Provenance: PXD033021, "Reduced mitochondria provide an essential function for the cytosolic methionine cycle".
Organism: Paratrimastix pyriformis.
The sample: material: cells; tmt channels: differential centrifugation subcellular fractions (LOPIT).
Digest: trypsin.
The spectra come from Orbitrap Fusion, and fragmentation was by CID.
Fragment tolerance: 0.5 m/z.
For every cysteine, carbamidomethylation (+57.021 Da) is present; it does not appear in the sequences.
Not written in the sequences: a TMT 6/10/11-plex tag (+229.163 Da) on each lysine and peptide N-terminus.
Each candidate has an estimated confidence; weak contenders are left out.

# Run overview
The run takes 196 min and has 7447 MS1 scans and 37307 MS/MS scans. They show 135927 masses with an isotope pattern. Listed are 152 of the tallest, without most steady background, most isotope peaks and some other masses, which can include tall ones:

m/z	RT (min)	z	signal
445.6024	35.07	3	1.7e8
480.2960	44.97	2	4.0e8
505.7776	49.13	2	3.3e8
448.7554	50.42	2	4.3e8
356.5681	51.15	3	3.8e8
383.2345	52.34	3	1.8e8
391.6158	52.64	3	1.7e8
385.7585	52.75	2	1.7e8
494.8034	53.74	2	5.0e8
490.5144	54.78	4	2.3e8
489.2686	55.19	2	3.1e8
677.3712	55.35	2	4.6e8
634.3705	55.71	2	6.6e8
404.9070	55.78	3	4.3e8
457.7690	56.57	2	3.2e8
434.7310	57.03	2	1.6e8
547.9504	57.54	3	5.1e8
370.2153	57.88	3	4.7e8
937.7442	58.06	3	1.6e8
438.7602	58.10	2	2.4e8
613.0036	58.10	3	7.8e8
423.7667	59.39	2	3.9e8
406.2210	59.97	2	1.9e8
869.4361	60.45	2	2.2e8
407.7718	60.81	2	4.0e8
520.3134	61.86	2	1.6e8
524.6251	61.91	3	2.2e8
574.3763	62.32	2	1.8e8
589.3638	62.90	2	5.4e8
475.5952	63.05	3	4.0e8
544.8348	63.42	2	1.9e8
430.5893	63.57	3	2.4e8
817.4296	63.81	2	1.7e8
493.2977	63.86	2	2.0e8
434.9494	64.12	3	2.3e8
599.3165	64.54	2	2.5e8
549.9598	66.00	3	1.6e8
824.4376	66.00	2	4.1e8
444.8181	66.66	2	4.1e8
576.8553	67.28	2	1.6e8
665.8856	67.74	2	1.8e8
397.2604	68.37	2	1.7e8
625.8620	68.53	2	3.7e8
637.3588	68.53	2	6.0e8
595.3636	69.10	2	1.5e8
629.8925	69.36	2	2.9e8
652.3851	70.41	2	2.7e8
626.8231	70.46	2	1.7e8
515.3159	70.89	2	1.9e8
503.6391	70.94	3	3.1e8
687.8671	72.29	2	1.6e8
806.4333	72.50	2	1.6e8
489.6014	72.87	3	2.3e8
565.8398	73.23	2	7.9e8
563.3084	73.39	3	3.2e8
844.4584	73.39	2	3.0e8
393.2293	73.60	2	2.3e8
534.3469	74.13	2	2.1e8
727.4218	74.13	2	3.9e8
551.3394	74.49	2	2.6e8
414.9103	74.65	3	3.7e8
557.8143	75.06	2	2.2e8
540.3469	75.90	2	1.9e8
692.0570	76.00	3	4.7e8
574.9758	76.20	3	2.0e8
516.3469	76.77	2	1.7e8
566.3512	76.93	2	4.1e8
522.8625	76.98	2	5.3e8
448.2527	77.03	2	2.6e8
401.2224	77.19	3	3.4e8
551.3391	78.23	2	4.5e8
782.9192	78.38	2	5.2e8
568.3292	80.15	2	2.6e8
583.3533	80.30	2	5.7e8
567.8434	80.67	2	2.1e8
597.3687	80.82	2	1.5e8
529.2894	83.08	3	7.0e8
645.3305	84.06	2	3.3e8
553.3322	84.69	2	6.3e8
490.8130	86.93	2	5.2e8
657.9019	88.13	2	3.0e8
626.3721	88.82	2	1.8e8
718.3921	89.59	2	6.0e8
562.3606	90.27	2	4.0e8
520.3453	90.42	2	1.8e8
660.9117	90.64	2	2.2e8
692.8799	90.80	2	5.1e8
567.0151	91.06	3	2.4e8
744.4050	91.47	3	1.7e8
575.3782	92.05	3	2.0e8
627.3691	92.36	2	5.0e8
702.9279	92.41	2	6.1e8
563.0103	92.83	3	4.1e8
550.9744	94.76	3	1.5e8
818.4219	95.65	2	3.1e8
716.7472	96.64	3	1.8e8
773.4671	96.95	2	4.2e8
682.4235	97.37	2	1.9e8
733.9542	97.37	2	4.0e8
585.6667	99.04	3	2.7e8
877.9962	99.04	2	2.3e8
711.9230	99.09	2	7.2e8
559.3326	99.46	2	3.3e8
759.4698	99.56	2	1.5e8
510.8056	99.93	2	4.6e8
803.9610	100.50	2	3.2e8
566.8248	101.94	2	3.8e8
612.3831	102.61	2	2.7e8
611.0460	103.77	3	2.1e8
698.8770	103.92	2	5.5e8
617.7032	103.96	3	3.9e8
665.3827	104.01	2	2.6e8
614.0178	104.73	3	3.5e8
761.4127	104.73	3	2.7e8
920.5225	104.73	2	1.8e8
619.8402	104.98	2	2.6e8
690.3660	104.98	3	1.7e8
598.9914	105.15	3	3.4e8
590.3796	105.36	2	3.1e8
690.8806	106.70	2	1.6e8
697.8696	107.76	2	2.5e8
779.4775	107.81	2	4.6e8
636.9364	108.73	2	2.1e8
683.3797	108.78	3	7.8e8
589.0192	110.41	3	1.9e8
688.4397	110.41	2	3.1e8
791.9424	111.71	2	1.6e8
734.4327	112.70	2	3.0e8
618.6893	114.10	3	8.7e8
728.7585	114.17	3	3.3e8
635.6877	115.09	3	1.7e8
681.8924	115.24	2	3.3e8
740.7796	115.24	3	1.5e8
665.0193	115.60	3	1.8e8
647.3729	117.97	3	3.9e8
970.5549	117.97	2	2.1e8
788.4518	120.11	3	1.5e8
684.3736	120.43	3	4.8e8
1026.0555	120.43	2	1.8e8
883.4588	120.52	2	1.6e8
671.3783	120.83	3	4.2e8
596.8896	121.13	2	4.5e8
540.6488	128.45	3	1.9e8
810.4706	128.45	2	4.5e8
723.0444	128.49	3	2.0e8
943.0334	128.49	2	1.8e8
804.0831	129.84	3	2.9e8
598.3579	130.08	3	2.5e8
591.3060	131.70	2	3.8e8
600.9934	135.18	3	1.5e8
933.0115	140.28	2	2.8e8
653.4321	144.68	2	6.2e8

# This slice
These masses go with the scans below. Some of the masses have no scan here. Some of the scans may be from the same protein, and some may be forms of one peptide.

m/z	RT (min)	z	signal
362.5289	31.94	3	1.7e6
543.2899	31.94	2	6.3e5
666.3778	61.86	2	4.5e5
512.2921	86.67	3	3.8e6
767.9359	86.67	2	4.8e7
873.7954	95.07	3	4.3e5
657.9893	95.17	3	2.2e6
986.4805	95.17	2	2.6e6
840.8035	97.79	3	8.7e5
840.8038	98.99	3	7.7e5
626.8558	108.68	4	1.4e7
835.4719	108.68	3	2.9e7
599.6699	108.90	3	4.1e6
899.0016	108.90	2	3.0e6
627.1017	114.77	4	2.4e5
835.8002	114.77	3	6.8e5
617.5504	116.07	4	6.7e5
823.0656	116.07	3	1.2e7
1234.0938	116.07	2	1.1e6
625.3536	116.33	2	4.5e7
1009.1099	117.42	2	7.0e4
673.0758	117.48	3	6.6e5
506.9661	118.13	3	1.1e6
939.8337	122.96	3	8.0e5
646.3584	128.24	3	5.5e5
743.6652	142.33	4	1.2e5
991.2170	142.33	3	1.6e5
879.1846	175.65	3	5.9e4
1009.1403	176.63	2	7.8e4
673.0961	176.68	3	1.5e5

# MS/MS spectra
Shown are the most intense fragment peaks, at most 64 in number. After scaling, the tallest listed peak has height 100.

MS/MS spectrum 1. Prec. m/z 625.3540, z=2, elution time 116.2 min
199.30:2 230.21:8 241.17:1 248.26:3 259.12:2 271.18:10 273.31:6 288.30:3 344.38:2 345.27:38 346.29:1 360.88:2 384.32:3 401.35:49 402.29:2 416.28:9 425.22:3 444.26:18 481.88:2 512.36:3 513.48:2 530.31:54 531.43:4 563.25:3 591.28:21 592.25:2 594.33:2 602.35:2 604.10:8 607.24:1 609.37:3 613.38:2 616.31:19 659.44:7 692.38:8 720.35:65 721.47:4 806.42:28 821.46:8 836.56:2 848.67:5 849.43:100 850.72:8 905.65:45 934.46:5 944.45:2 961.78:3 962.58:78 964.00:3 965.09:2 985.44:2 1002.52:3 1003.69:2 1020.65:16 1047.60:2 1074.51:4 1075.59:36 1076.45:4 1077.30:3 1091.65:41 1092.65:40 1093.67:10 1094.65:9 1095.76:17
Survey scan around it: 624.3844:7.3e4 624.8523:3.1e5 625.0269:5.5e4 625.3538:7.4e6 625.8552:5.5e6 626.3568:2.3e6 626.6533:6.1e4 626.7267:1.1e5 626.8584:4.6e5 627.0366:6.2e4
Proposed peptide: DVFEEIIR, probability 0.99
Protein: Ras-related protein Rap-1 (PAPYR_7758, A0ABQ8UHZ1)
Marked peaks:
199.30 2 n/a
230.21 8 n/a
241.17 1 n/a
248.26 3 n/a
259.12 2 n/a
271.18 10 y2-17
273.31 6 n/a
288.30 3 y2
344.38 2 n/a
345.27 38 b1
346.29 1 n/a
360.88 2 n/a
384.32 3 y3-17
401.35 49 y3
402.29 2 y3 M+1
416.28 9 a2
425.22 3 n/a
444.26 18 b2
481.88 2 n/a
512.36 3 y4-18
513.48 2 n/a
530.31 54 y4
531.43 4 y4 M+1
563.25 3 a3
591.28 21 b3
592.25 2 b3 M+1
594.33 2 n/a
602.35 2 n/a
604.10 8 n/a
607.24 1 n/a
609.37 3 n/a
613.38 2 n/a
616.31 19 prec-18(2+)
659.44 7 y5
692.38 8 a4
720.35 65 b4
721.47 4 b4 M+1
806.42 28 y6
821.46 8 a5
836.56 2 n/a
848.67 5 n/a
849.43 100 b5
850.72 8 n/a
905.65 45 y7
934.46 5 a6
944.45 2 b6-18
961.78 3 n/a
962.58 78 b6
964.00 3 n/a
965.09 2 n/a
985.44 2 n/a
1002.52 3 n/a
1003.69 2 n/a
1020.65 16 n/a
1047.60 2 a7
1074.51 4 n/a
1075.59 36 b7
1076.45 4 b7 M+1
1077.30 3 n/a
1091.65 41 n/a
1092.65 40 n/a
1093.67 10 n/a
1094.65 9 n/a
1095.76 17 n/a

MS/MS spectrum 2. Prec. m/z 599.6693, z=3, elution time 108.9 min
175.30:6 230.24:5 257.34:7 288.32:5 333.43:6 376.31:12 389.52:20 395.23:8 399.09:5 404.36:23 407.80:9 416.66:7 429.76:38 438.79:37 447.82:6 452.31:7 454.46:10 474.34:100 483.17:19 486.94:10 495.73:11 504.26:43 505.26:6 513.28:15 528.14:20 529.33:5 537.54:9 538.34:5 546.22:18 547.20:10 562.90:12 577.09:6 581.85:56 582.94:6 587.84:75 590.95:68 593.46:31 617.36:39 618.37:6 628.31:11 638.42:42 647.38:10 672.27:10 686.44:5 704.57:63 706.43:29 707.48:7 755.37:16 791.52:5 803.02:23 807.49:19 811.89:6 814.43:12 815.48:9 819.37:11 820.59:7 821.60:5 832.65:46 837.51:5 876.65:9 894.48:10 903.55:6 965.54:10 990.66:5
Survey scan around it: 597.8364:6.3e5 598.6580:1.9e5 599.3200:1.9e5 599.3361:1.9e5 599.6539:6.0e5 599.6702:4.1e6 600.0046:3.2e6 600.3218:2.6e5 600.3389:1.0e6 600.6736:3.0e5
Proposed peptide: VYTITSAQSLDTLR, probability 0.99
Protein: Ras-related protein Rap-1 (PAPYR_7758, A0ABQ8UHZ1)
Marked peaks:
175.30 6 y1
230.24 5 n/a
257.34 7 n/a
288.32 5 y2
333.43 6 n/a
376.31 12 n/a
389.52 20 y3
395.23 8 n/a
399.09 5 n/a
404.36 23 n/a
407.80 9 y7-18(2+)
416.66 7 y7(2+)
429.76 38 n/a
438.79 37 n/a
447.82 6 n/a
452.31 7 y8(2+)
454.46 10 n/a
474.34 100 b7-18(2+) or b2-18
483.17 19 b7(2+)
486.94 10 y9-18(2+)
495.73 11 y9(2+)
504.26 43 y4
505.26 6 y4 M+1
513.28 15 n/a
528.14 20 n/a
529.33 5 n/a
537.54 9 y10-18(2+)
538.34 5 n/a
546.22 18 y10(2+)
547.20 10 n/a
562.90 12 n/a
577.09 6 n/a
581.85 56 b9-18(2+)
582.94 6 n/a
587.84 75 n/a
590.95 68 b9(2+)
593.46 31 b3
617.36 39 y5
618.37 6 y5 M+1
628.31 11 n/a
638.42 42 b10-18(2+)
647.38 10 b10(2+)
672.27 10 n/a
686.44 5 y6-18
704.57 63 y6
706.43 29 b4
707.48 7 b4 M+1
755.37 16 b12(2+)
791.52 5 n/a
803.02 23 b13-18(2+)
807.49 19 b5
811.89 6 n/a
814.43 12 n/a
815.48 9 n/a
819.37 11 n/a
820.59 7 n/a
821.60 5 n/a
832.65 46 y7
837.51 5 n/a
876.65 9 b6-18
894.48 10 b6
903.55 6 y8
965.54 10 b7
990.66 5 y9

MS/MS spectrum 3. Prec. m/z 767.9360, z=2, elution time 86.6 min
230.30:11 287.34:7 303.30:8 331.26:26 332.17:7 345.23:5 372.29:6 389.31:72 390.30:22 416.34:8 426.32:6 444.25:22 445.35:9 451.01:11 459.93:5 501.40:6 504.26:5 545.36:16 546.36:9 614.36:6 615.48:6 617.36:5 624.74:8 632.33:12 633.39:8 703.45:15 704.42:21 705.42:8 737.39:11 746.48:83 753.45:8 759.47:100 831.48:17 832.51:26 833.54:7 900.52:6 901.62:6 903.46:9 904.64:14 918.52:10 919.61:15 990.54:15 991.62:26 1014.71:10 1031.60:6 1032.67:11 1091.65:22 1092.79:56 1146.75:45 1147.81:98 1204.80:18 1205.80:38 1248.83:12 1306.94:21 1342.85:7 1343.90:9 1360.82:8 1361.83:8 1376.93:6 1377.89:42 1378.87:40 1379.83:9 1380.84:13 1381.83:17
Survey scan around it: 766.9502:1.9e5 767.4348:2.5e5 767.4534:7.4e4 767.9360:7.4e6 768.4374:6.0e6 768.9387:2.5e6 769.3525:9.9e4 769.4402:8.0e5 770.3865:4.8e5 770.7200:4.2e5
Compared with scan 2, the neutral mass is about 262.13 Da lighter. The peaks in common include scan 2's y3, y4, y5, y6, y7, y8 and y9. Moved by the same mass: that scan's b3 to 331.26 (b1 here), b4 to 444.25 (b2 here), b5 to 545.36 (b3 here), b6 to 632.33 (b4 here), b7 to 703.45 (b5 here).
Proposed peptide: TITSAQSLDTLR, probability 0.99
Protein: Ras-related protein Rap-1 (PAPYR_7758, A0ABQ8UHZ1)
Marked peaks:
230.30 11 n/a
287.34 7 n/a
303.30 8 a1
331.26 26 b1
332.17 7 n/a
345.23 5 n/a
372.29 6 y3-17
389.31 72 y3
390.30 22 y3 M+1
416.34 8 a2
426.32 6 b2-18
444.25 22 b2
445.35 9 b2 M+1
451.01 11 n/a
459.93 5 n/a
501.40 6 n/a
504.26 5 y4
545.36 16 b3
546.36 9 n/a
614.36 6 b4-18
615.48 6 n/a
617.36 5 y5
624.74 8 n/a
632.33 12 b4
633.39 8 n/a
703.45 15 b5
704.42 21 y6
705.42 8 y6 M+1
737.39 11 n/a
746.48 83 n/a
753.45 8 n/a
759.47 100 n/a
831.48 17 b6
832.51 26 y7
833.54 7 y7 M+1
900.52 6 b7-18
901.62 6 b7-17
903.46 9 y8
904.64 14 n/a
918.52 10 b7
919.61 15 n/a
990.54 15 y9
991.62 26 n/a
1014.71 10 n/a
1031.60 6 b8
1032.67 11 n/a
1091.65 22 y10
1092.79 56 n/a
1146.75 45 b9
1147.81 98 n/a
1204.80 18 y11
1205.80 38 n/a
1248.83 12 n/a
1306.94 21 n/a
1342.85 7 b11-18
1343.90 9 n/a
1360.82 8 b11
1361.83 8 b11 M+1
1376.93 6 n/a
1377.89 42 n/a
1378.87 40 n/a
1379.83 9 n/a
1380.84 13 n/a
1381.83 17 n/a

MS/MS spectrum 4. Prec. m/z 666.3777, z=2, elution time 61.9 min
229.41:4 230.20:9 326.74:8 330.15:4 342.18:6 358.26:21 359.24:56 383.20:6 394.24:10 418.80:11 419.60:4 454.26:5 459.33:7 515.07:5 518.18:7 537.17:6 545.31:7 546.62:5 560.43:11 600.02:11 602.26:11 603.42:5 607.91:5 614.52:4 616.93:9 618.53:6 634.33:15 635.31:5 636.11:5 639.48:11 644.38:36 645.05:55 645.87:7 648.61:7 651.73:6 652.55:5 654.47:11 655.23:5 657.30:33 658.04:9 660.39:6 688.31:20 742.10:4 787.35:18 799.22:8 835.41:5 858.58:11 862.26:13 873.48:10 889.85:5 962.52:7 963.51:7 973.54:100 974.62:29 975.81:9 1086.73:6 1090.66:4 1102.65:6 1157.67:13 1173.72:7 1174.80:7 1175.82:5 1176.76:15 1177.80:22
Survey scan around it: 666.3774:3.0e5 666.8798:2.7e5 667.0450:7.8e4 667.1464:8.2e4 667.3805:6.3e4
Proposed peptide: QTTQVADLAR, probability 0.99
Protein: ATP-dependent RNA helicase (PAPYR_9667, A0ABQ8UEX4)
Marked peaks:
229.41 4 n/a
230.20 9 n/a
326.74 8 n/a
330.15 4 n/a
342.18 6 y3-17
358.26 21 b1
359.24 56 y3
383.20 6 n/a
394.24 10 n/a
418.80 11 n/a
419.60 4 n/a
454.26 5 n/a
459.33 7 b2
515.07 5 n/a
518.18 7 n/a
537.17 6 n/a
545.31 7 y5
546.62 5 n/a
560.43 11 b3
600.02 11 n/a
602.26 11 n/a
603.42 5 n/a
607.91 5 n/a
614.52 4 n/a
616.93 9 n/a
618.53 6 n/a
634.33 15 n/a
635.31 5 n/a
636.11 5 n/a
639.48 11 n/a
644.38 36 y6
645.05 55 n/a
645.87 7 n/a
648.61 7 n/a
651.73 6 n/a
652.55 5 n/a
654.47 11 n/a
655.23 5 n/a
657.30 33 prec-18(2+)
658.04 9 n/a
660.39 6 a4
688.31 20 b4
742.10 4 n/a
787.35 18 b5
799.22 8 n/a
835.41 5 n/a
858.58 11 b6
862.26 13 n/a
873.48 10 y8
889.85 5 n/a
962.52 7 n/a
963.51 7 n/a
973.54 100 b7
974.62 29 n/a
975.81 9 n/a
1086.73 6 b8
1090.66 4 n/a
1102.65 6 n/a
1157.67 13 b9
1173.72 7 n/a
1174.80 7 n/a
1175.82 5 n/a
1176.76 15 n/a
1177.80 22 n/a

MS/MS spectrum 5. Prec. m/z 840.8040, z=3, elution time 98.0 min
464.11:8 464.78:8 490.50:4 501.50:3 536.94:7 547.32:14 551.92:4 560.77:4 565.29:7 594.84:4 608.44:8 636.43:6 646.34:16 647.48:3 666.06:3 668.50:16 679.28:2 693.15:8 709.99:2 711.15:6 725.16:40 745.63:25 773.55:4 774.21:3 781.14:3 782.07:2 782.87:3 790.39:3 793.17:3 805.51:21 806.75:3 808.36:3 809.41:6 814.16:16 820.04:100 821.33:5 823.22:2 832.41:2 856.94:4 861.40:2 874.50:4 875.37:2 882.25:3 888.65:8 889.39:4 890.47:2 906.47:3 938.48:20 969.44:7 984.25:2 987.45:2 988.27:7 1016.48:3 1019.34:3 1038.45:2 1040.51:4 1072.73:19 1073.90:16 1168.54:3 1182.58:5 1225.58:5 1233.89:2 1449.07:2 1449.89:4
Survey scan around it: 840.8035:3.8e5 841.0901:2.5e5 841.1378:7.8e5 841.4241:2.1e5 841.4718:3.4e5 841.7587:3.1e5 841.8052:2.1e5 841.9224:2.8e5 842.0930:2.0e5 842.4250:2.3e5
Proposed peptide: QKPDTCM[+15.9949]IPMVVVGNK, probability 0.99
Protein: Ras-related protein Rap-1 (PAPYR_7758, A0ABQ8UHZ1)
Marked peaks:
464.11 8 n/a
464.78 8 b4(2+)
490.50 4 y2
501.50 3 n/a
536.94 7 y8(2+)
547.32 14 y3
551.92 4 n/a
560.77 4 n/a
565.29 7 n/a
594.84 4 n/a
608.44 8 n/a
636.43 6 n/a
646.34 16 y4
647.48 3 y4 M+1
666.06 3 n/a
668.50 16 b7(2+)
679.28 2 n/a
693.15 8 n/a
709.99 2 n/a
711.15 6 n/a
725.16 40 b8(2+)
745.63 25 y5
773.55 4 b9(2+)
774.21 3 n/a
781.14 3 n/a
782.07 2 n/a
782.87 3 n/a
790.39 3 n/a
793.17 3 n/a
805.51 21 n/a
806.75 3 n/a
808.36 3 n/a
809.41 6 n/a
814.16 16 n/a
820.04 100 n/a
821.33 5 n/a
823.22 2 n/a
832.41 2 n/a
856.94 4 n/a
861.40 2 n/a
874.50 4 n/a
875.37 2 n/a
882.25 3 n/a
888.65 8 b11(2+)
889.39 4 n/a
890.47 2 n/a
906.47 3 n/a
938.48 20 b12(2+)
969.44 7 n/a
984.25 2 n/a
987.45 2 n/a
988.27 7 n/a
1016.48 3 n/a
1019.34 3 n/a
1038.45 2 n/a
1040.51 4 n/a
1072.73 19 y8
1073.90 16 y8 M+1
1168.54 3 n/a
1182.58 5 n/a
1225.58 5 n/a
1233.89 2 n/a
1449.07 2 n/a
1449.89 4 n/a

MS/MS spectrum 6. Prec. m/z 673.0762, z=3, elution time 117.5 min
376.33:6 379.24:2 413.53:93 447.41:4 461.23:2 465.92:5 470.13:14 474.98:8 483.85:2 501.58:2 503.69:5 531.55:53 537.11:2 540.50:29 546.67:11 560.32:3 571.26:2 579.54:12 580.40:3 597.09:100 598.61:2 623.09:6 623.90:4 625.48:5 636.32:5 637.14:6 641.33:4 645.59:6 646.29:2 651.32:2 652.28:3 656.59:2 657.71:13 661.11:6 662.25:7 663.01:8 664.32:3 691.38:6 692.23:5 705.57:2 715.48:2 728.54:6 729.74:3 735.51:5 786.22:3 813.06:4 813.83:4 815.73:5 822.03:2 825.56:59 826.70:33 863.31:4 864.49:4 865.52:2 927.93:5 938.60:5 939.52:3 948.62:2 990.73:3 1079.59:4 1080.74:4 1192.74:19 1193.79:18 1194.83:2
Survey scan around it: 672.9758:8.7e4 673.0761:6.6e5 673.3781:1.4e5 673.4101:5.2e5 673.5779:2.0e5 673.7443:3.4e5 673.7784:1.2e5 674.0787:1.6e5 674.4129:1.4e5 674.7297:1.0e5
Proposed peptide: AYAQTTTIIPPALAK, probability 0.99
Protein: ATP-dependent RNA helicase (PAPYR_9667, A0ABQ8UEX4)
Marked peaks:
376.33 6 y1
379.24 2 n/a
413.53 93 y6(2+)
447.41 4 y2
461.23 2 n/a
465.92 5 n/a
470.13 14 y7(2+)
474.98 8 b7-18(2+)
483.85 2 n/a
501.58 2 n/a
503.69 5 n/a
531.55 53 b8-18(2+)
537.11 2 n/a
540.50 29 b8(2+)
546.67 11 n/a
560.32 3 n/a
571.26 2 n/a
579.54 12 n/a
580.40 3 n/a
597.09 100 b9(2+)
598.61 2 n/a
623.09 6 n/a
623.90 4 n/a
625.48 5 n/a
636.32 5 n/a
637.14 6 n/a
641.33 4 n/a
645.59 6 n/a
646.29 2 n/a
651.32 2 n/a
652.28 3 n/a
656.59 2 n/a
657.71 13 n/a
661.11 6 n/a
662.25 7 n/a
663.01 8 n/a
664.32 3 n/a
691.38 6 n/a
692.23 5 n/a
705.57 2 n/a
715.48 2 n/a
728.54 6 y5
729.74 3 n/a
735.51 5 n/a
786.22 3 n/a
813.06 4 n/a
813.83 4 n/a
815.73 5 n/a
822.03 2 n/a
825.56 59 y6
826.70 33 y6 M+1
863.31 4 n/a
864.49 4 n/a
865.52 2 n/a
927.93 5 n/a
938.60 5 n/a
939.52 3 n/a
948.62 2 n/a
990.73 3 n/a
1079.59 4 b8
1080.74 4 n/a
1192.74 19 b9
1193.79 18 b9 M+1
1194.83 2 n/a

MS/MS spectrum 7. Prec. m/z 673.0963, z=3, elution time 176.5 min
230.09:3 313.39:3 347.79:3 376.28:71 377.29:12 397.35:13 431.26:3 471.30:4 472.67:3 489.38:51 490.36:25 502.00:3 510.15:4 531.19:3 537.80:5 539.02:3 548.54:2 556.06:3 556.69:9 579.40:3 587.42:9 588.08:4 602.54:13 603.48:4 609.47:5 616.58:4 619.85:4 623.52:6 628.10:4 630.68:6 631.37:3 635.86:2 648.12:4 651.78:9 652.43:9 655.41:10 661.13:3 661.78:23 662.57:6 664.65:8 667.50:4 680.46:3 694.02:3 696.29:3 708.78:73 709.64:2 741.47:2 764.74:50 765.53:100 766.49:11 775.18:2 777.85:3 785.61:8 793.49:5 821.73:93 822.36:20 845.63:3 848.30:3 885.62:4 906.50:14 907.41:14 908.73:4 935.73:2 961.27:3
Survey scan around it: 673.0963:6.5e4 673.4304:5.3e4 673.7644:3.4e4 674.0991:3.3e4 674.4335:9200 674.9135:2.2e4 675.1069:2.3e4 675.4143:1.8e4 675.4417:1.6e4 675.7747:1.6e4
Proposed peptide: TLSYVIPAVEILLK, probability 0.99
Protein: ATP-dependent RNA helicase (PAPYR_9667, A0ABQ8UEX4)
Marked peaks:
230.09 3 n/a
313.39 3 n/a
347.79 3 n/a
376.28 71 y1
377.29 12 y1 M+1
397.35 13 b5(2+)
431.26 3 n/a
471.30 4 n/a
472.67 3 n/a
489.38 51 y2
490.36 25 n/a
502.00 3 n/a
510.15 4 n/a
531.19 3 n/a
537.80 5 n/a
539.02 3 n/a
548.54 2 n/a
556.06 3 n/a
556.69 9 y8(2+)
579.40 3 n/a
587.42 9 b9(2+)
588.08 4 n/a
602.54 13 y3
603.48 4 y3 M+1
609.47 5 n/a
616.58 4 n/a
619.85 4 n/a
623.52 6 n/a
628.10 4 n/a
630.68 6 n/a
631.37 3 n/a
635.86 2 n/a
648.12 4 n/a
651.78 9 b10(2+)
652.43 9 n/a
655.41 10 n/a
661.13 3 n/a
661.78 23 n/a
662.57 6 n/a
664.65 8 n/a
667.50 4 n/a
680.46 3 n/a
694.02 3 n/a
696.29 3 n/a
708.78 73 b11(2+)
709.64 2 n/a
741.47 2 n/a
764.74 50 b12(2+)
765.53 100 n/a
766.49 11 n/a
775.18 2 n/a
777.85 3 n/a
785.61 8 n/a
793.49 5 b5
821.73 93 b13(2+)
822.36 20 n/a
845.63 3 n/a
848.30 3 n/a
885.62 4 n/a
906.50 14 b6
907.41 14 n/a
908.73 4 n/a
935.73 2 n/a
961.27 3 n/a

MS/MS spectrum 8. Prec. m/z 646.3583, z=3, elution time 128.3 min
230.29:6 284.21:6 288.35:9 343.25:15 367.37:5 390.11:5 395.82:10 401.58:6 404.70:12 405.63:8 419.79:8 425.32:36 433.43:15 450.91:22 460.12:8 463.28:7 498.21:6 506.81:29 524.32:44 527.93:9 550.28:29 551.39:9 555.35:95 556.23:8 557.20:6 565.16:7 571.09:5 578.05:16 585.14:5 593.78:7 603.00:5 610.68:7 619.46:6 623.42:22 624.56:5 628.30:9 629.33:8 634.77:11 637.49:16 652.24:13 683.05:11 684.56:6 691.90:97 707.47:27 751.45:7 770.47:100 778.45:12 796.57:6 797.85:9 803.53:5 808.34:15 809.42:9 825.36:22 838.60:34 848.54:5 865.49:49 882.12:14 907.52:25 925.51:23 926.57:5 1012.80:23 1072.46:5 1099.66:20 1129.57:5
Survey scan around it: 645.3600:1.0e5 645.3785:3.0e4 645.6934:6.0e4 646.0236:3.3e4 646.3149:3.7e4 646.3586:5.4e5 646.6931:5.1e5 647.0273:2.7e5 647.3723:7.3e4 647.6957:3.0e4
Proposed peptide: IPDPWSFGGQVVHLR, probability 0.99
Protein: ATP-dependent RNA helicase (PAPYR_9667, A0ABQ8UEX4)
Marked peaks:
230.29 6 n/a
284.21 6 n/a
288.35 9 y2
343.25 15 b1
367.37 5 n/a
390.11 5 n/a
395.82 10 n/a
401.58 6 n/a
404.70 12 y7(2+)
405.63 8 n/a
419.79 8 b5(2+)
425.32 36 y3
433.43 15 y8(2+)
450.91 22 n/a
460.12 8 n/a
463.28 7 n/a
498.21 6 n/a
506.81 29 y9(2+)
524.32 44 y4
527.93 9 b7-18(2+)
550.28 29 y10(2+)
551.39 9 n/a
555.35 95 b3
556.23 8 b3 M+1
557.20 6 n/a
565.16 7 n/a
571.09 5 n/a
578.05 16 n/a
585.14 5 n/a
593.78 7 b9(2+)
603.00 5 n/a
610.68 7 n/a
619.46 6 n/a
623.42 22 y5
624.56 5 y5 M+1
628.30 9 n/a
629.33 8 n/a
634.77 11 n/a
637.49 16 n/a
652.24 13 n/a
683.05 11 y12-18(2+)
684.56 6 n/a
691.90 97 y12(2+)
707.47 27 b11(2+)
751.45 7 y6
770.47 100 n/a
778.45 12 n/a
796.57 6 n/a
797.85 9 y14(2+)
803.53 5 n/a
808.34 15 n/a
809.42 9 n/a
825.36 22 b13(2+)
838.60 34 b5
848.54 5 y8-17
865.49 49 y8
882.12 14 b14(2+)
907.52 25 b6-18
925.51 23 b6
926.57 5 b6 M+1
1012.80 23 n/a
1072.46 5 b7
1099.66 20 y10
1129.57 5 b8

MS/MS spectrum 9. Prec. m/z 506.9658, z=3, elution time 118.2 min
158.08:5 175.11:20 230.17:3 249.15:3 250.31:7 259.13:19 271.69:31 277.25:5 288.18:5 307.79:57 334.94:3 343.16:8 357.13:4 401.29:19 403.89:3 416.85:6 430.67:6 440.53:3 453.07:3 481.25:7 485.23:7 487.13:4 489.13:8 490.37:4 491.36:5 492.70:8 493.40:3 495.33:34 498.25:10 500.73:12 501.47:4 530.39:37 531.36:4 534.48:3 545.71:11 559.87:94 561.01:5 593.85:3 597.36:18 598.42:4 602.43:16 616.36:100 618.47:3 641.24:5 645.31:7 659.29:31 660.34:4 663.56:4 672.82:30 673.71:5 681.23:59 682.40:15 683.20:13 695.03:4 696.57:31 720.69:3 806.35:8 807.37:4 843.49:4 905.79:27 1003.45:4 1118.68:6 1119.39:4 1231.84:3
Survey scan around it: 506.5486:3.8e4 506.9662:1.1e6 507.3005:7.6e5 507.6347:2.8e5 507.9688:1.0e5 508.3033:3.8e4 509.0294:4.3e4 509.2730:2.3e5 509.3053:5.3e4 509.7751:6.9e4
Compared with scan 1, the neutral mass is about 269.18 Da heavier. Recurring here: that scan's y2, y3, y4, y5, y6 and y7. Moved by the same mass: scan 1's b5 to 1118.68 (b7 here), b6 to 1231.84 (b8 here).
Proposed peptide: IRDVFEEIIR, probability 0.99
Protein: Ras-related protein Rap-1 (PAPYR_7758, A0ABQ8UHZ1)
Marked peaks:
158.08 5 y1-17
175.11 20 y1
230.17 3 n/a
249.15 3 n/a
250.31 7 b2(2+)
259.13 19 n/a
271.69 31 n/a
277.25 5 n/a
288.18 5 y2
307.79 57 b3(2+)
334.94 3 n/a
343.16 8 b1
357.13 4 n/a
401.29 19 y3
403.89 3 y6(2+)
416.85 6 n/a
430.67 6 b5(2+)
440.53 3 n/a
453.07 3 n/a
481.25 7 b2-18
485.23 7 n/a
487.13 4 n/a
489.13 8 n/a
490.37 4 n/a
491.36 5 n/a
492.70 8 n/a
493.40 3 n/a
495.33 34 b6(2+)
498.25 10 n/a
500.73 12 n/a
501.47 4 n/a
530.39 37 y4
531.36 4 y4 M+1
534.48 3 n/a
545.71 11 n/a
559.87 94 b7(2+)
561.01 5 n/a
593.85 3 n/a
597.36 18 b3-17
598.42 4 b3-17 M+1
602.43 16 n/a
616.36 100 b8(2+)
618.47 3 n/a
641.24 5 n/a
645.31 7 n/a
659.29 31 y5
660.34 4 y5 M+1
663.56 4 n/a
672.82 30 b9(2+)
673.71 5 n/a
681.23 59 n/a
682.40 15 n/a
683.20 13 n/a
695.03 4 n/a
696.57 31 n/a
720.69 3 n/a
806.35 8 y6
807.37 4 y6 M+1
843.49 4 b5-17
905.79 27 y7
1003.45 4 n/a
1118.68 6 b7
1119.39 4 n/a
1231.84 3 b8

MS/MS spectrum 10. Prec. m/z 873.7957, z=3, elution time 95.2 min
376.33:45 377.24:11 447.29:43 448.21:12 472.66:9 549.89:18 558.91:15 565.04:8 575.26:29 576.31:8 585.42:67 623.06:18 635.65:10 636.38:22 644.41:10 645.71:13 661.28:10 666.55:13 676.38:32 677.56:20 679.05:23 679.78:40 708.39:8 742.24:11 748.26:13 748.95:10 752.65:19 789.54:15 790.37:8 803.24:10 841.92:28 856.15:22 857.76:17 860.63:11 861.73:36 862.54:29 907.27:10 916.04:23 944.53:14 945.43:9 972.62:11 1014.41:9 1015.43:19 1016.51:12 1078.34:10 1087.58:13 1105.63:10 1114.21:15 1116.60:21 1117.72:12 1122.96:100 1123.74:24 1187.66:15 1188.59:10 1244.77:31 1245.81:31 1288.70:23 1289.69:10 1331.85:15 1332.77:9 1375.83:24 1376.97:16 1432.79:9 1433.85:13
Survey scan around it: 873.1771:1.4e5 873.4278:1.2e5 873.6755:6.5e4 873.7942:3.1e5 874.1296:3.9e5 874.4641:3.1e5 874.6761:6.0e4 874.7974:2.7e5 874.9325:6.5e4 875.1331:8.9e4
Proposed peptide: EAACSPVATATSPTQELTQAK, probability 0.99
Protein: ATP-dependent RNA helicase (PAPYR_9667, A0ABQ8UEX4)
Marked peaks:
376.33 45 y1
377.24 11 y1 M+1
447.29 43 y2
448.21 12 y2 M+1
472.66 9 n/a
549.89 18 n/a
558.91 15 n/a
565.04 8 n/a
575.26 29 y3
576.31 8 y3 M+1
585.42 67 b10-18(2+)
623.06 18 y9(2+)
635.65 10 n/a
636.38 22 n/a
644.41 10 n/a
645.71 13 n/a
661.28 10 b4
666.55 13 y10(2+)
676.38 32 y4
677.56 20 n/a
679.05 23 n/a
679.78 40 b12-18(2+)
708.39 8 n/a
742.24 11 n/a
748.26 13 b5
748.95 10 n/a
752.65 19 y12(2+)
789.54 15 y5
790.37 8 y5 M+1
803.24 10 y13(2+)
841.92 28 n/a
856.15 22 n/a
857.76 17 n/a
860.63 11 n/a
861.73 36 n/a
862.54 29 n/a
907.27 10 n/a
916.04 23 b16(2+)
944.53 14 b7
945.43 9 b7 M+1
972.62 11 b17(2+)
1014.41 9 n/a
1015.43 19 b8
1016.51 12 b8 M+1
1078.34 10 n/a
1087.58 13 n/a
1105.63 10 n/a
1114.21 15 n/a
1116.60 21 b9
1117.72 12 b9 M+1
1122.96 100 b20(2+)
1123.74 24 n/a
1187.66 15 b10
1188.59 10 b10 M+1
1244.77 31 y9
1245.81 31 y9 M+1
1288.70 23 b11
1289.69 10 b11 M+1
1331.85 15 y10
1332.77 9 y10 M+1
1375.83 24 b12
1376.97 16 b12 M+1
1432.79 9 y11
1433.85 13 n/a

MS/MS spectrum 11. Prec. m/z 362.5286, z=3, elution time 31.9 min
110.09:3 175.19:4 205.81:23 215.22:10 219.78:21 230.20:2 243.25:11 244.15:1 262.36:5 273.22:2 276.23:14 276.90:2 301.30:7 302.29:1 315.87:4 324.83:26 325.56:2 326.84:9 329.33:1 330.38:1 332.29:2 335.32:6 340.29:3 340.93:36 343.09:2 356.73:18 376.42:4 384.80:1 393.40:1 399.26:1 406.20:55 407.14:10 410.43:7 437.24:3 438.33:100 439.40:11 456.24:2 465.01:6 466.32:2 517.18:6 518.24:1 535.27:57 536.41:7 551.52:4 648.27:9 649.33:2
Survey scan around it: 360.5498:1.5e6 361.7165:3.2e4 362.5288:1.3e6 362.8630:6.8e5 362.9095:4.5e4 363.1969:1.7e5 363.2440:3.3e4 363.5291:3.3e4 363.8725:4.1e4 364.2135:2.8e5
Proposed peptide: AHLEACR, probability 0.99
Protein: Peptide-N-asparagine amidase (PAPYR_2577, A0ABQ8UPM8)
Marked peaks:
110.09 3 immonium H
175.19 4 y1
205.81 23 n/a
215.22 10 n/a
219.78 21 b2(2+)
230.20 2 n/a
243.25 11 n/a
244.15 1 n/a
262.36 5 n/a
273.22 2 a1
276.23 14 b3(2+)
276.90 2 n/a
301.30 7 b1
302.29 1 n/a
315.87 4 n/a
324.83 26 y5(2+)
325.56 2 n/a
326.84 9 n/a
329.33 1 n/a
330.38 1 n/a
332.29 2 n/a
335.32 6 y2
340.29 3 n/a
340.93 36 b4(2+)
343.09 2 n/a
356.73 18 prec-18(3+)
376.42 4 b5(2+)
384.80 1 n/a
393.40 1 n/a
399.26 1 n/a
406.20 55 y3
407.14 10 y3 M+1
410.43 7 n/a
437.24 3 n/a
438.33 100 b2
439.40 11 b2 M+1
456.24 2 n/a
465.01 6 n/a
466.32 2 n/a
517.18 6 n/a
518.24 1 n/a
535.27 57 y4
536.41 7 y4 M+1
551.52 4 b3
648.27 9 y5
649.33 2 y5 M+1

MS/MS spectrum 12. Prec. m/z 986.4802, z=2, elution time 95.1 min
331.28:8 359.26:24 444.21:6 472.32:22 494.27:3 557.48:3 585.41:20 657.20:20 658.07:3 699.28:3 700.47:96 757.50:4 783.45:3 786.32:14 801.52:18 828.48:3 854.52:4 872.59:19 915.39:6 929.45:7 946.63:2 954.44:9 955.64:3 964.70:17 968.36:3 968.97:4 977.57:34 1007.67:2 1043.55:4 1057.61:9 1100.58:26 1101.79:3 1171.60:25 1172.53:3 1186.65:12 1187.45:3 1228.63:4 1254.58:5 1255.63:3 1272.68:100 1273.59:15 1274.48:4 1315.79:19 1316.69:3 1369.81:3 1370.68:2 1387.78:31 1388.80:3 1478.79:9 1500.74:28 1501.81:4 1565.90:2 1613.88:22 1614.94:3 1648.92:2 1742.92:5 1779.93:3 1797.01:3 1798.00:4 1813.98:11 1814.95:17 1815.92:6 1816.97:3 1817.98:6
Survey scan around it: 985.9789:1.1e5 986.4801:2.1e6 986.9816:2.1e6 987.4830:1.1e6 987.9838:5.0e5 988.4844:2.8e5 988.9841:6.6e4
Proposed peptide: EILDTAGQEEYSTMR, probability 0.99
Protein: Ras-related protein Rap-1 (PAPYR_7758, A0ABQ8UHZ1)
Marked peaks:
331.28 8 a1
359.26 24 b1
444.21 6 n/a
472.32 22 b2
494.27 3 y4
557.48 3 a3
585.41 20 b3
657.20 20 y5
658.07 3 y5 M+1
699.28 3 n/a
700.47 96 b4
757.50 4 n/a
783.45 3 b5-18
786.32 14 y6
801.52 18 b5
828.48 3 n/a
854.52 4 b6-18
872.59 19 b6
915.39 6 y7
929.45 7 b7
946.63 2 n/a
954.44 9 n/a
955.64 3 n/a
964.70 17 n/a
968.36 3 n/a
968.97 4 n/a
977.57 34 prec-18(2+)
1007.67 2 n/a
1043.55 4 y8
1057.61 9 b8
1100.58 26 y9
1101.79 3 n/a
1171.60 25 y10
1172.53 3 y10 M+1
1186.65 12 b9
1187.45 3 n/a
1228.63 4 n/a
1254.58 5 y11-18
1255.63 3 n/a
1272.68 100 y11
1273.59 15 y11 M+1
1274.48 4 n/a
1315.79 19 b10
1316.69 3 b10 M+1
1369.81 3 n/a
1370.68 2 n/a
1387.78 31 y12
1388.80 3 y12 M+1
1478.79 9 b11
1500.74 28 y13
1501.81 4 y13 M+1
1565.90 2 b12
1613.88 22 y14
1614.94 3 y14 M+1
1648.92 2 b13-18
1742.92 5 n/a
1779.93 3 b14-18
1797.01 3 n/a
1798.00 4 b14
1813.98 11 n/a
1814.95 17 n/a
1815.92 6 n/a
1816.97 3 n/a
1817.98 6 n/a

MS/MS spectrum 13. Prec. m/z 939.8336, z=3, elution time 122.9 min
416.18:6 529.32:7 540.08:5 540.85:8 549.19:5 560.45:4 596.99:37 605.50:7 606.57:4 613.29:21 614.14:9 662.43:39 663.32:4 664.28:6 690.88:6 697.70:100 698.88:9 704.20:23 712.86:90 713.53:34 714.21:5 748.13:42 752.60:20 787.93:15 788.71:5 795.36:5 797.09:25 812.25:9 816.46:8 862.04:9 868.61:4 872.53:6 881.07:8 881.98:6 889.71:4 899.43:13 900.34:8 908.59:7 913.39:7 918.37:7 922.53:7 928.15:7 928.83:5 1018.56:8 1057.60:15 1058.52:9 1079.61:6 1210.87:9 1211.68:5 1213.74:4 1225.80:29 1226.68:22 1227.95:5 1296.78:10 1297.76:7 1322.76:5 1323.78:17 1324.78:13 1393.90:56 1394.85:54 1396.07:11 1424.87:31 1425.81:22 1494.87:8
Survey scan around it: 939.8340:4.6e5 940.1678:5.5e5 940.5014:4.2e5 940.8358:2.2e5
Proposed peptide: DAPPSDSPTLLTPAPAPATDIGQSLR, probability 0.99
Protein: ATP-dependent RNA helicase (PAPYR_9667, A0ABQ8UEX4)
Marked peaks:
416.18 6 b2
529.32 7 n/a
540.08 5 n/a
540.85 8 n/a
549.19 5 n/a
560.45 4 y5
596.99 37 n/a
605.50 7 n/a
606.57 4 n/a
613.29 21 y12(2+)
614.14 9 n/a
662.43 39 b11(2+)
663.32 4 n/a
664.28 6 n/a
690.88 6 n/a
697.70 100 y14(2+)
698.88 9 n/a
704.20 23 n/a
712.86 90 n/a
713.53 34 n/a
714.21 5 n/a
748.13 42 y15(2+)
752.60 20 b13-18(2+)
787.93 15 b14-18(2+)
788.71 5 n/a
795.36 5 n/a
797.09 25 b14(2+)
812.25 9 b6
816.46 8 n/a
862.04 9 n/a
868.61 4 n/a
872.53 6 n/a
881.07 8 b16(2+)
881.98 6 n/a
889.71 4 y8
899.43 13 b7
900.34 8 b7 M+1
908.59 7 n/a
913.39 7 n/a
918.37 7 n/a
922.53 7 n/a
928.15 7 n/a
928.83 5 n/a
1018.56 8 n/a
1057.60 15 y10
1058.52 9 y10 M+1
1079.61 6 b9-18
1210.87 9 b10
1211.68 5 b10 M+1
1213.74 4 n/a
1225.80 29 y12
1226.68 22 y12 M+1
1227.95 5 n/a
1296.78 10 y13
1297.76 7 y13 M+1
1322.76 5 n/a
1323.78 17 b11
1324.78 13 b11 M+1
1393.90 56 y14
1394.85 54 y14 M+1
1396.07 11 n/a
1424.87 31 b12
1425.81 22 b12 M+1
1494.87 8 y15

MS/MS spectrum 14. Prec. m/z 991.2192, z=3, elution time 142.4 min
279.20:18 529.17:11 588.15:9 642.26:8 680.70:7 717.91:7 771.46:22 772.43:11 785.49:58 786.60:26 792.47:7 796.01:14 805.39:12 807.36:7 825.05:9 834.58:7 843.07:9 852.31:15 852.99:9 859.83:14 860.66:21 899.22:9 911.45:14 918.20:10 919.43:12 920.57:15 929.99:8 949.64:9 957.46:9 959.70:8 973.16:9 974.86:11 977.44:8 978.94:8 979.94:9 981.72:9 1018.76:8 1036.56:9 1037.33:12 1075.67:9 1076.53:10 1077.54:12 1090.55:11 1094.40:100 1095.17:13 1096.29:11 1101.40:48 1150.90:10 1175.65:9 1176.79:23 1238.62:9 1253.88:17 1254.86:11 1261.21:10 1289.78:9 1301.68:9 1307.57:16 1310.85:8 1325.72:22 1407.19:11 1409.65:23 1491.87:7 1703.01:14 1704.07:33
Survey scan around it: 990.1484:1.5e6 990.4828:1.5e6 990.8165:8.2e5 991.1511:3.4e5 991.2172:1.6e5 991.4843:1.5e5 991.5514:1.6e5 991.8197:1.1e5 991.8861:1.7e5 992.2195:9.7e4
Proposed peptide: EVALEWRPVPLGAAPAGAGDLPGFPVR, probability 0.85
Protein: E3 ubiquitin-protein ligase HECTD1 (PAPYR_12406, A0ABQ8U5L9)
Marked peaks:
279.20 18 n/a
529.17 11 b3
588.15 9 n/a
642.26 8 b4
680.70 7 n/a
717.91 7 y16-18(2+)
771.46 22 b5
772.43 11 b5 M+1
785.49 58 y7
786.60 26 y7 M+1
792.47 7 n/a
796.01 14 n/a
805.39 12 n/a
807.36 7 n/a
825.05 9 n/a
834.58 7 n/a
843.07 9 n/a
852.31 15 n/a
852.99 9 n/a
859.83 14 b14(2+)
860.66 21 n/a
899.22 9 n/a
911.45 14 n/a
918.20 10 n/a
919.43 12 n/a
920.57 15 n/a
929.99 8 y20(2+)
949.64 9 n/a
957.46 9 y9 or b6
959.70 8 n/a
973.16 9 n/a
974.86 11 n/a
977.44 8 n/a
978.94 8 n/a
979.94 9 n/a
981.72 9 n/a
1018.76 8 n/a
1036.56 9 b19(2+)
1037.33 12 n/a
1075.67 9 n/a
1076.53 10 n/a
1077.54 12 n/a
1090.55 11 n/a
1094.40 100 b20(2+)
1095.17 13 n/a
1096.29 11 n/a
1101.40 48 y22(2+)
1150.90 10 b21(2+)
1175.65 9 n/a
1176.79 23 n/a
1238.62 9 n/a
1253.88 17 y13
1254.86 11 y13 M+1
1261.21 10 n/a
1289.78 9 n/a
1301.68 9 b24(2+)
1307.57 16 y26(2+)
1310.85 8 n/a
1325.72 22 n/a
1407.19 11 n/a
1409.65 23 n/a
1491.87 7 a11
1703.01 14 n/a
1704.07 33 n/a

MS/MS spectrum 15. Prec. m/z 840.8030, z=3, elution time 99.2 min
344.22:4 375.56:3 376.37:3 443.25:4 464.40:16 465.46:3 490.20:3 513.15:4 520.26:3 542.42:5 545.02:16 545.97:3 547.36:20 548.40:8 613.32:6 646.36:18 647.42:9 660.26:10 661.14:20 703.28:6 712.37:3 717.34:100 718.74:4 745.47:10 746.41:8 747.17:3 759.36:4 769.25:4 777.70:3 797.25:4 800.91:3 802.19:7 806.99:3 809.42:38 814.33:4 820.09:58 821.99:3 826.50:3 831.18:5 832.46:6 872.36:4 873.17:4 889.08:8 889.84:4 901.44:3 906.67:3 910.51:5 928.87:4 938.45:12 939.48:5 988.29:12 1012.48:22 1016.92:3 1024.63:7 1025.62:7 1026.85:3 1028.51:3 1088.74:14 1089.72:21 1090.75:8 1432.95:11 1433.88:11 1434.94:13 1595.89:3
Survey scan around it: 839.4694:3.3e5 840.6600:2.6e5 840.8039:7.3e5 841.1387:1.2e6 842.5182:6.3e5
The same precursor as scan 5. A modification may sit on another residue here, which would move the fragments between the two sites. Shared peaks include scan 5's b4(2+), b12(2+), y2, y3, y4 and y5.
Proposed peptide: QKPDTCMIPM[+15.9949]VVVGNK, probability 0.99
Protein: Ras-related protein Rap-1 (PAPYR_7758, A0ABQ8UHZ1)
Marked peaks:
344.22 4 n/a
375.56 3 n/a
376.37 3 n/a
443.25 4 n/a
464.40 16 b4(2+)
465.46 3 n/a
490.20 3 y2
513.15 4 n/a
520.26 3 n/a
542.42 5 n/a
545.02 16 y8(2+)
545.97 3 n/a
547.36 20 y3
548.40 8 y3 M+1
613.32 6 n/a
646.36 18 y4
647.42 9 y4 M+1
660.26 10 b7(2+)
661.14 20 n/a
703.28 6 n/a
712.37 3 n/a
717.34 100 b8(2+)
718.74 4 n/a
745.47 10 y5
746.41 8 n/a
747.17 3 n/a
759.36 4 n/a
769.25 4 n/a
777.70 3 n/a
797.25 4 n/a
800.91 3 n/a
802.19 7 n/a
806.99 3 n/a
809.42 38 n/a
814.33 4 n/a
820.09 58 n/a
821.99 3 n/a
826.50 3 y6-18
831.18 5 n/a
832.46 6 n/a
872.36 4 n/a
873.17 4 n/a
889.08 8 n/a
889.84 4 n/a
901.44 3 n/a
906.67 3 n/a
910.51 5 b4-17
928.87 4 n/a
938.45 12 b12(2+)
939.48 5 n/a
988.29 12 n/a
1012.48 22 n/a
1016.92 3 n/a
1024.63 7 n/a
1025.62 7 n/a
1026.85 3 n/a
1028.51 3 b5
1088.74 14 y8
1089.72 21 n/a
1090.75 8 n/a
1432.95 11 b8
1433.88 11 b8 M+1
1434.94 13 n/a
1595.89 3 n/a

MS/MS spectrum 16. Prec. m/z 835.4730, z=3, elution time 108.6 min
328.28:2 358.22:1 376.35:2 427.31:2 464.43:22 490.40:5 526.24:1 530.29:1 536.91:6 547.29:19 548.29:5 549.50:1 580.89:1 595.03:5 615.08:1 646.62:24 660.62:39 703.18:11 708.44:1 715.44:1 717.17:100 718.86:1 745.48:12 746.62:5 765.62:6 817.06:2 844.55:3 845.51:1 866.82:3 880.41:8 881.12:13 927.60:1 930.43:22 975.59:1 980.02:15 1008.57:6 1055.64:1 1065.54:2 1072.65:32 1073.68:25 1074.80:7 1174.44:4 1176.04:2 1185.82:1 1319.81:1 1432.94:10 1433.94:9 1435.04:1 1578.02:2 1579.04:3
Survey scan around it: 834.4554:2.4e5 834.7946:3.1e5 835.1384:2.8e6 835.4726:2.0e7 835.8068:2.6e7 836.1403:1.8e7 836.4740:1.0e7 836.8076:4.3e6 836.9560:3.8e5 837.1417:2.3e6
Against scan 15, the neutral mass is about 15.99 Da lighter. Shared peaks include that scan's b4(2+), b7(2+), b8, b8(2+), y2, y3, y4 and y5. Moved by the same mass, divided by the ion's charge: scan 15's b12(2+) to 930.43, y8 to 1072.65, y8(2+) to 536.91.
Proposed peptide: QKPDTCMIPMVVVGNK, probability 0.99
Protein: Ras-related protein Rap-1 (PAPYR_7758, A0ABQ8UHZ1)
Marked peaks:
328.28 2 n/a
358.22 1 n/a
376.35 2 y1
427.31 2 n/a
464.43 22 b4(2+)
490.40 5 y2
526.24 1 n/a
530.29 1 n/a
536.91 6 y8(2+)
547.29 19 y3
548.29 5 y3 M+1
549.50 1 n/a
580.89 1 n/a
595.03 5 b6(2+)
615.08 1 n/a
646.62 24 y4
660.62 39 b7(2+)
703.18 11 n/a
708.44 1 n/a
715.44 1 n/a
717.17 100 b8(2+)
718.86 1 n/a
745.48 12 y5
746.62 5 y5 M+1
765.62 6 b9(2+)
817.06 2 n/a
844.55 3 y6
845.51 1 y6 M+1
866.82 3 n/a
880.41 8 b11(2+)
881.12 13 n/a
927.60 1 b4
930.43 22 b12(2+)
975.59 1 n/a
980.02 15 b13(2+)
1008.57 6 n/a
1055.64 1 n/a
1065.54 2 n/a
1072.65 32 y8
1073.68 25 y8 M+1
1074.80 7 n/a
1174.44 4 n/a
1176.04 2 n/a
1185.82 1 y9
1319.81 1 n/a
1432.94 10 b8
1433.94 9 b8 M+1
1435.04 1 n/a
1578.02 2 y12
1579.04 3 n/a

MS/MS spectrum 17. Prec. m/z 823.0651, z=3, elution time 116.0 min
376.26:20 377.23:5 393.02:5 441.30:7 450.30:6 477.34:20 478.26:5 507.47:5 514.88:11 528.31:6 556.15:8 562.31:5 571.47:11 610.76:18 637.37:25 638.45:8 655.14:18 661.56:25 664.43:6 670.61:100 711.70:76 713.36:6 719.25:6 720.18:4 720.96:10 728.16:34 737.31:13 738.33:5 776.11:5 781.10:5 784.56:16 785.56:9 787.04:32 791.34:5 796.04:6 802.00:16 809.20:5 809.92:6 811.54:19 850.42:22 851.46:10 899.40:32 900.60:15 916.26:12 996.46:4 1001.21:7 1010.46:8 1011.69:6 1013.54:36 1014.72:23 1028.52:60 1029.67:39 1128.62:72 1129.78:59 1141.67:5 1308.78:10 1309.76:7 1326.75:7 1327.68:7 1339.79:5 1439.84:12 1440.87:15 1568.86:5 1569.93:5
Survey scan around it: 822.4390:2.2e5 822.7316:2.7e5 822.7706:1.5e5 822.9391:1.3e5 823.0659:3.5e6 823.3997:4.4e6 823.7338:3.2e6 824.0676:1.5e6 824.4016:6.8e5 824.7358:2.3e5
Proposed peptide: GSFTDIYDPTIEDM[+15.9949]CTK, probability 0.99
Protein: Ras-related protein Rap-1 (PAPYR_7758, A0ABQ8UHZ1)
Marked peaks:
376.26 20 y1
377.23 5 y1 M+1
393.02 5 n/a
441.30 7 n/a
450.30 6 y5(2+)
477.34 20 y2
478.26 5 y2 M+1
507.47 5 n/a
514.88 11 y6(2+)
528.31 6 n/a
556.15 8 n/a
562.31 5 n/a
571.47 11 y7(2+)
610.76 18 n/a
637.37 25 y3
638.45 8 y3 M+1
655.14 18 b10-18(2+)
661.56 25 y9-18(2+)
664.43 6 n/a
670.61 100 y9(2+)
711.70 76 b11-18(2+)
713.36 6 n/a
719.25 6 n/a
720.18 4 n/a
720.96 10 n/a
728.16 34 y10(2+)
737.31 13 b5
738.33 5 b5 M+1
776.11 5 b12-18(2+)
781.10 5 n/a
784.56 16 y4 or b12(2+)
785.56 9 n/a
787.04 32 n/a
791.34 5 n/a
796.04 6 n/a
802.00 16 n/a
809.20 5 n/a
809.92 6 n/a
811.54 19 n/a
850.42 22 b6
851.46 10 b6 M+1
899.40 32 y5
900.60 15 n/a
916.26 12 b14(2+)
996.46 4 n/a
1001.21 7 n/a
1010.46 8 y6-18
1011.69 6 n/a
1013.54 36 b7
1014.72 23 b7 M+1
1028.52 60 y6
1029.67 39 y6 M+1
1128.62 72 b8
1129.78 59 b8 M+1
1141.67 5 y7
1308.78 10 n/a
1309.76 7 n/a
1326.75 7 b10
1327.68 7 n/a
1339.79 5 y9
1439.84 12 b11
1440.87 15 n/a
1568.86 5 b12
1569.93 5 b12 M+1

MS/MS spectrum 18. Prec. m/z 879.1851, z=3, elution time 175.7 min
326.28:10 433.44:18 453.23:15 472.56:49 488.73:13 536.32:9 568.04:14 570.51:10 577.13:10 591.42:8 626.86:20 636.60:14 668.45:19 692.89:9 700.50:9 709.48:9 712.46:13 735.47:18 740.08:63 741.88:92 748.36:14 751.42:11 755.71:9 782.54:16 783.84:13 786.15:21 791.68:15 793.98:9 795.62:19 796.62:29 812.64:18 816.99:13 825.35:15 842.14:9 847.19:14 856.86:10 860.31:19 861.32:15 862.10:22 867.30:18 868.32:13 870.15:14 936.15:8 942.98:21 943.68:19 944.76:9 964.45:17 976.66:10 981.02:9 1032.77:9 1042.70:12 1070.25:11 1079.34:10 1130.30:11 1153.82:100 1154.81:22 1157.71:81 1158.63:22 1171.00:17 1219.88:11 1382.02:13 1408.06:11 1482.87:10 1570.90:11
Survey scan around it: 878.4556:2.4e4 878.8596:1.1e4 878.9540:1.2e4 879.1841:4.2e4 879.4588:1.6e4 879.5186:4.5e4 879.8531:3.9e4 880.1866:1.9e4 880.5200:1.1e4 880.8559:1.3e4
Proposed peptide: IPPMPAASYPEVPLPPLIFK, probability 0.90
Protein: F-box domain-containing protein (PAPYR_4700, A0ABQ8UPY0)
Marked peaks:
326.28 10 n/a
433.44 18 n/a
453.23 15 n/a
472.56 49 y6(2+)
488.73 13 n/a
536.32 9 n/a
568.04 14 n/a
570.51 10 n/a
577.13 10 n/a
591.42 8 n/a
626.86 20 n/a
636.60 14 y3
668.45 19 b4
692.89 9 n/a
700.50 9 n/a
709.48 9 n/a
712.46 13 n/a
735.47 18 n/a
740.08 63 y11(2+)
741.88 92 b12(2+)
748.36 14 n/a
751.42 11 n/a
755.71 9 n/a
782.54 16 n/a
783.84 13 n/a
786.15 21 n/a
791.68 15 n/a
793.98 9 n/a
795.62 19 n/a
796.62 29 n/a
812.64 18 n/a
816.99 13 n/a
825.35 15 n/a
842.14 9 n/a
847.19 14 b14(2+)
856.86 10 n/a
860.31 19 n/a
861.32 15 n/a
862.10 22 n/a
867.30 18 n/a
868.32 13 n/a
870.15 14 n/a
936.15 8 y15(2+)
942.98 21 n/a
943.68 19 y6
944.76 9 y6 M+1
964.45 17 n/a
976.66 10 n/a
981.02 9 n/a
1032.77 9 n/a
1042.70 12 n/a
1070.25 11 n/a
1079.34 10 n/a
1130.30 11 n/a
1153.82 100 y8
1154.81 22 y8 M+1
1157.71 81 b9
1158.63 22 b9 M+1
1171.00 17 n/a
1219.88 11 n/a
1382.02 13 y10
1408.06 11 n/a
1482.87 10 b12
1570.90 11 n/a

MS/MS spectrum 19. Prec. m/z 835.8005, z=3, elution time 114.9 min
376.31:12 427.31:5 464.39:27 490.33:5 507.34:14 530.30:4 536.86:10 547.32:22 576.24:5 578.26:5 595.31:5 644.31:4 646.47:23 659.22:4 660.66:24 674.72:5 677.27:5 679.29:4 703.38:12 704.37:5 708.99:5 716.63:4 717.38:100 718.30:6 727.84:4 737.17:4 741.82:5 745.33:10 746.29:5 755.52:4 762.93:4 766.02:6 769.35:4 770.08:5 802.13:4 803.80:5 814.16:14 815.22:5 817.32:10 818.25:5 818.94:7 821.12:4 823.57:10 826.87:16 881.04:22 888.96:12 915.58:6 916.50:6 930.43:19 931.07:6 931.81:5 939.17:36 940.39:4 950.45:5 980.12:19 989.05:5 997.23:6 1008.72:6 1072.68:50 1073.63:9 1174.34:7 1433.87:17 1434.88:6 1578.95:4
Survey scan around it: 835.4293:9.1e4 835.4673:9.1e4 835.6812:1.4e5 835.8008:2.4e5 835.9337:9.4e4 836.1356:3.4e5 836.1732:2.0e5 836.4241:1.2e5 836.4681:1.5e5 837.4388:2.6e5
Compared with scan 16, this peptide measures about 0.98 Da heavier. Recurring here: that scan's b13(2+), y1, y2, y3, y4, y5, y8 and y8(2+).
Proposed peptide: Q[+0.9840]KPDTCMIPMVVVGNK, probability 0.95
Protein: Ras-related protein Rap-1 (PAPYR_7758, A0ABQ8UHZ1)
Marked peaks:
376.31 12 y1
427.31 5 n/a
464.39 27 n/a
490.33 5 y2
507.34 14 n/a
530.30 4 y3-17
536.86 10 y8(2+)
547.32 22 y3
576.24 5 n/a
578.26 5 n/a
595.31 5 b6(2+)
644.31 4 n/a
646.47 23 y4
659.22 4 n/a
660.66 24 n/a
674.72 5 n/a
677.27 5 n/a
679.29 4 n/a
703.38 12 n/a
704.37 5 n/a
708.99 5 n/a
716.63 4 n/a
717.38 100 b8(2+)
718.30 6 n/a
727.84 4 n/a
737.17 4 n/a
741.82 5 n/a
745.33 10 y5
746.29 5 y5 M+1
755.52 4 n/a
762.93 4 n/a
766.02 6 b9(2+)
769.35 4 n/a
770.08 5 n/a
802.13 4 n/a
803.80 5 n/a
814.16 14 n/a
815.22 5 n/a
817.32 10 n/a
818.25 5 n/a
818.94 7 n/a
821.12 4 n/a
823.57 10 n/a
826.87 16 n/a
881.04 22 b11(2+)
888.96 12 n/a
915.58 6 n/a
916.50 6 n/a
930.43 19 b12(2+)
931.07 6 n/a
931.81 5 n/a
939.17 36 n/a
940.39 4 n/a
950.45 5 n/a
980.12 19 b13(2+)
989.05 5 n/a
997.23 6 n/a
1008.72 6 b14(2+)
1072.68 50 y8
1073.63 9 y8 M+1
1174.34 7 n/a
1433.87 17 b8
1434.88 6 b8 M+1
1578.95 4 n/a

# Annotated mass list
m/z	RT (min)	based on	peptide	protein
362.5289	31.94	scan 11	AHLEACR	Peptide-N-asparagine amidase (A0ABQ8UPM8)
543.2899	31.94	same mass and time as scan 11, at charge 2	AHLEACR	Peptide-N-asparagine amidase (A0ABQ8UPM8)
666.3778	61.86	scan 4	QTTQVADLAR	ATP-dependent RNA helicase (A0ABQ8UEX4)
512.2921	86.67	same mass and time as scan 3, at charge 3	TITSAQSLDTLR	Ras-related protein Rap-1 (A0ABQ8UHZ1)
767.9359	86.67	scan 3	TITSAQSLDTLR	Ras-related protein Rap-1 (A0ABQ8UHZ1)
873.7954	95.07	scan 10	EAACSPVATATSPTQELTQAK	ATP-dependent RNA helicase (A0ABQ8UEX4)
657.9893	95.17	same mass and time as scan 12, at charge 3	EILDTAGQEEYSTMR	Ras-related protein Rap-1 (A0ABQ8UHZ1)
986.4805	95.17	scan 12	EILDTAGQEEYSTMR	Ras-related protein Rap-1 (A0ABQ8UHZ1)
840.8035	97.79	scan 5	QKPDTCM[+15.9949]IPMVVVGNK	Ras-related protein Rap-1 (A0ABQ8UHZ1)
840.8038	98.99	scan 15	QKPDTCMIPM[+15.9949]VVVGNK	Ras-related protein Rap-1 (A0ABQ8UHZ1)
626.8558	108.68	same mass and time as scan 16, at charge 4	QKPDTCMIPMVVVGNK	Ras-related protein Rap-1 (A0ABQ8UHZ1)
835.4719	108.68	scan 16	QKPDTCMIPMVVVGNK	Ras-related protein Rap-1 (A0ABQ8UHZ1)
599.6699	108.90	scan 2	VYTITSAQSLDTLR	Ras-related protein Rap-1 (A0ABQ8UHZ1)
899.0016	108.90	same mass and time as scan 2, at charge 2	VYTITSAQSLDTLR	Ras-related protein Rap-1 (A0ABQ8UHZ1)
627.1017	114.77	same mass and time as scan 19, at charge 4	Q[+0.9840]KPDTCMIPMVVVGNK	Ras-related protein Rap-1 (A0ABQ8UHZ1)
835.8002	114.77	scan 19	Q[+0.9840]KPDTCMIPMVVVGNK	Ras-related protein Rap-1 (A0ABQ8UHZ1)
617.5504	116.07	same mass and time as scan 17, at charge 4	GSFTDIYDPTIEDM[+15.9949]CTK	Ras-related protein Rap-1 (A0ABQ8UHZ1)
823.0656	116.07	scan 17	GSFTDIYDPTIEDM[+15.9949]CTK	Ras-related protein Rap-1 (A0ABQ8UHZ1)
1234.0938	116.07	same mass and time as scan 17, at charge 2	GSFTDIYDPTIEDM[+15.9949]CTK	Ras-related protein Rap-1 (A0ABQ8UHZ1)
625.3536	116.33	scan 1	DVFEEIIR	Ras-related protein Rap-1 (A0ABQ8UHZ1)
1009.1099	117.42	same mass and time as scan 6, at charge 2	AYAQTTTIIPPALAK	ATP-dependent RNA helicase (A0ABQ8UEX4)
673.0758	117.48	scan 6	AYAQTTTIIPPALAK	ATP-dependent RNA helicase (A0ABQ8UEX4)
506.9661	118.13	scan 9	IRDVFEEIIR	Ras-related protein Rap-1 (A0ABQ8UHZ1)
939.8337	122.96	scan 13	DAPPSDSPTLLTPAPAPATDIGQSLR	ATP-dependent RNA helicase (A0ABQ8UEX4)
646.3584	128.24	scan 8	IPDPWSFGGQVVHLR	ATP-dependent RNA helicase (A0ABQ8UEX4)
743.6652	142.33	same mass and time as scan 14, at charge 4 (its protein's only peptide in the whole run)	EVALEWRPVPLGAAPAGAGDLPGFPVR	E3 ubiquitin-protein ligase HECTD1 (A0ABQ8U5L9) (rests on one peptide)
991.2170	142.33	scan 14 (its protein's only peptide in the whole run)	EVALEWRPVPLGAAPAGAGDLPGFPVR	E3 ubiquitin-protein ligase HECTD1 (A0ABQ8U5L9) (rests on one peptide)
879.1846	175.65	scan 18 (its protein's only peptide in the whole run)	IPPMPAASYPEVPLPPLIFK	F-box domain-containing protein (A0ABQ8UPY0) (rests on one peptide)
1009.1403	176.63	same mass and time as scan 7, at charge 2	TLSYVIPAVEILLK	ATP-dependent RNA helicase (A0ABQ8UEX4)
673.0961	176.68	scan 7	TLSYVIPAVEILLK	ATP-dependent RNA helicase (A0ABQ8UEX4)

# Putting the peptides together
- Scans 1, 2, 3, 5, 9, 12, 15, 16, 17 and 19: 7 peptides of Ras-related protein Rap-1 (PAPYR_7758, A0ABQ8UHZ1). These scans cover residues 25-41, 53-67, 80-93, 104-119 and 155-164 of its 184 residues.
- Scans 4, 6, 7, 8, 10 and 13: 6 peptides of ATP-dependent RNA helicase (PAPYR_9667, A0ABQ8UEX4). These scans cover residues 7-21, 58-71, 208-217, 454-479, 753-767 and 776-796 of its 845 residues.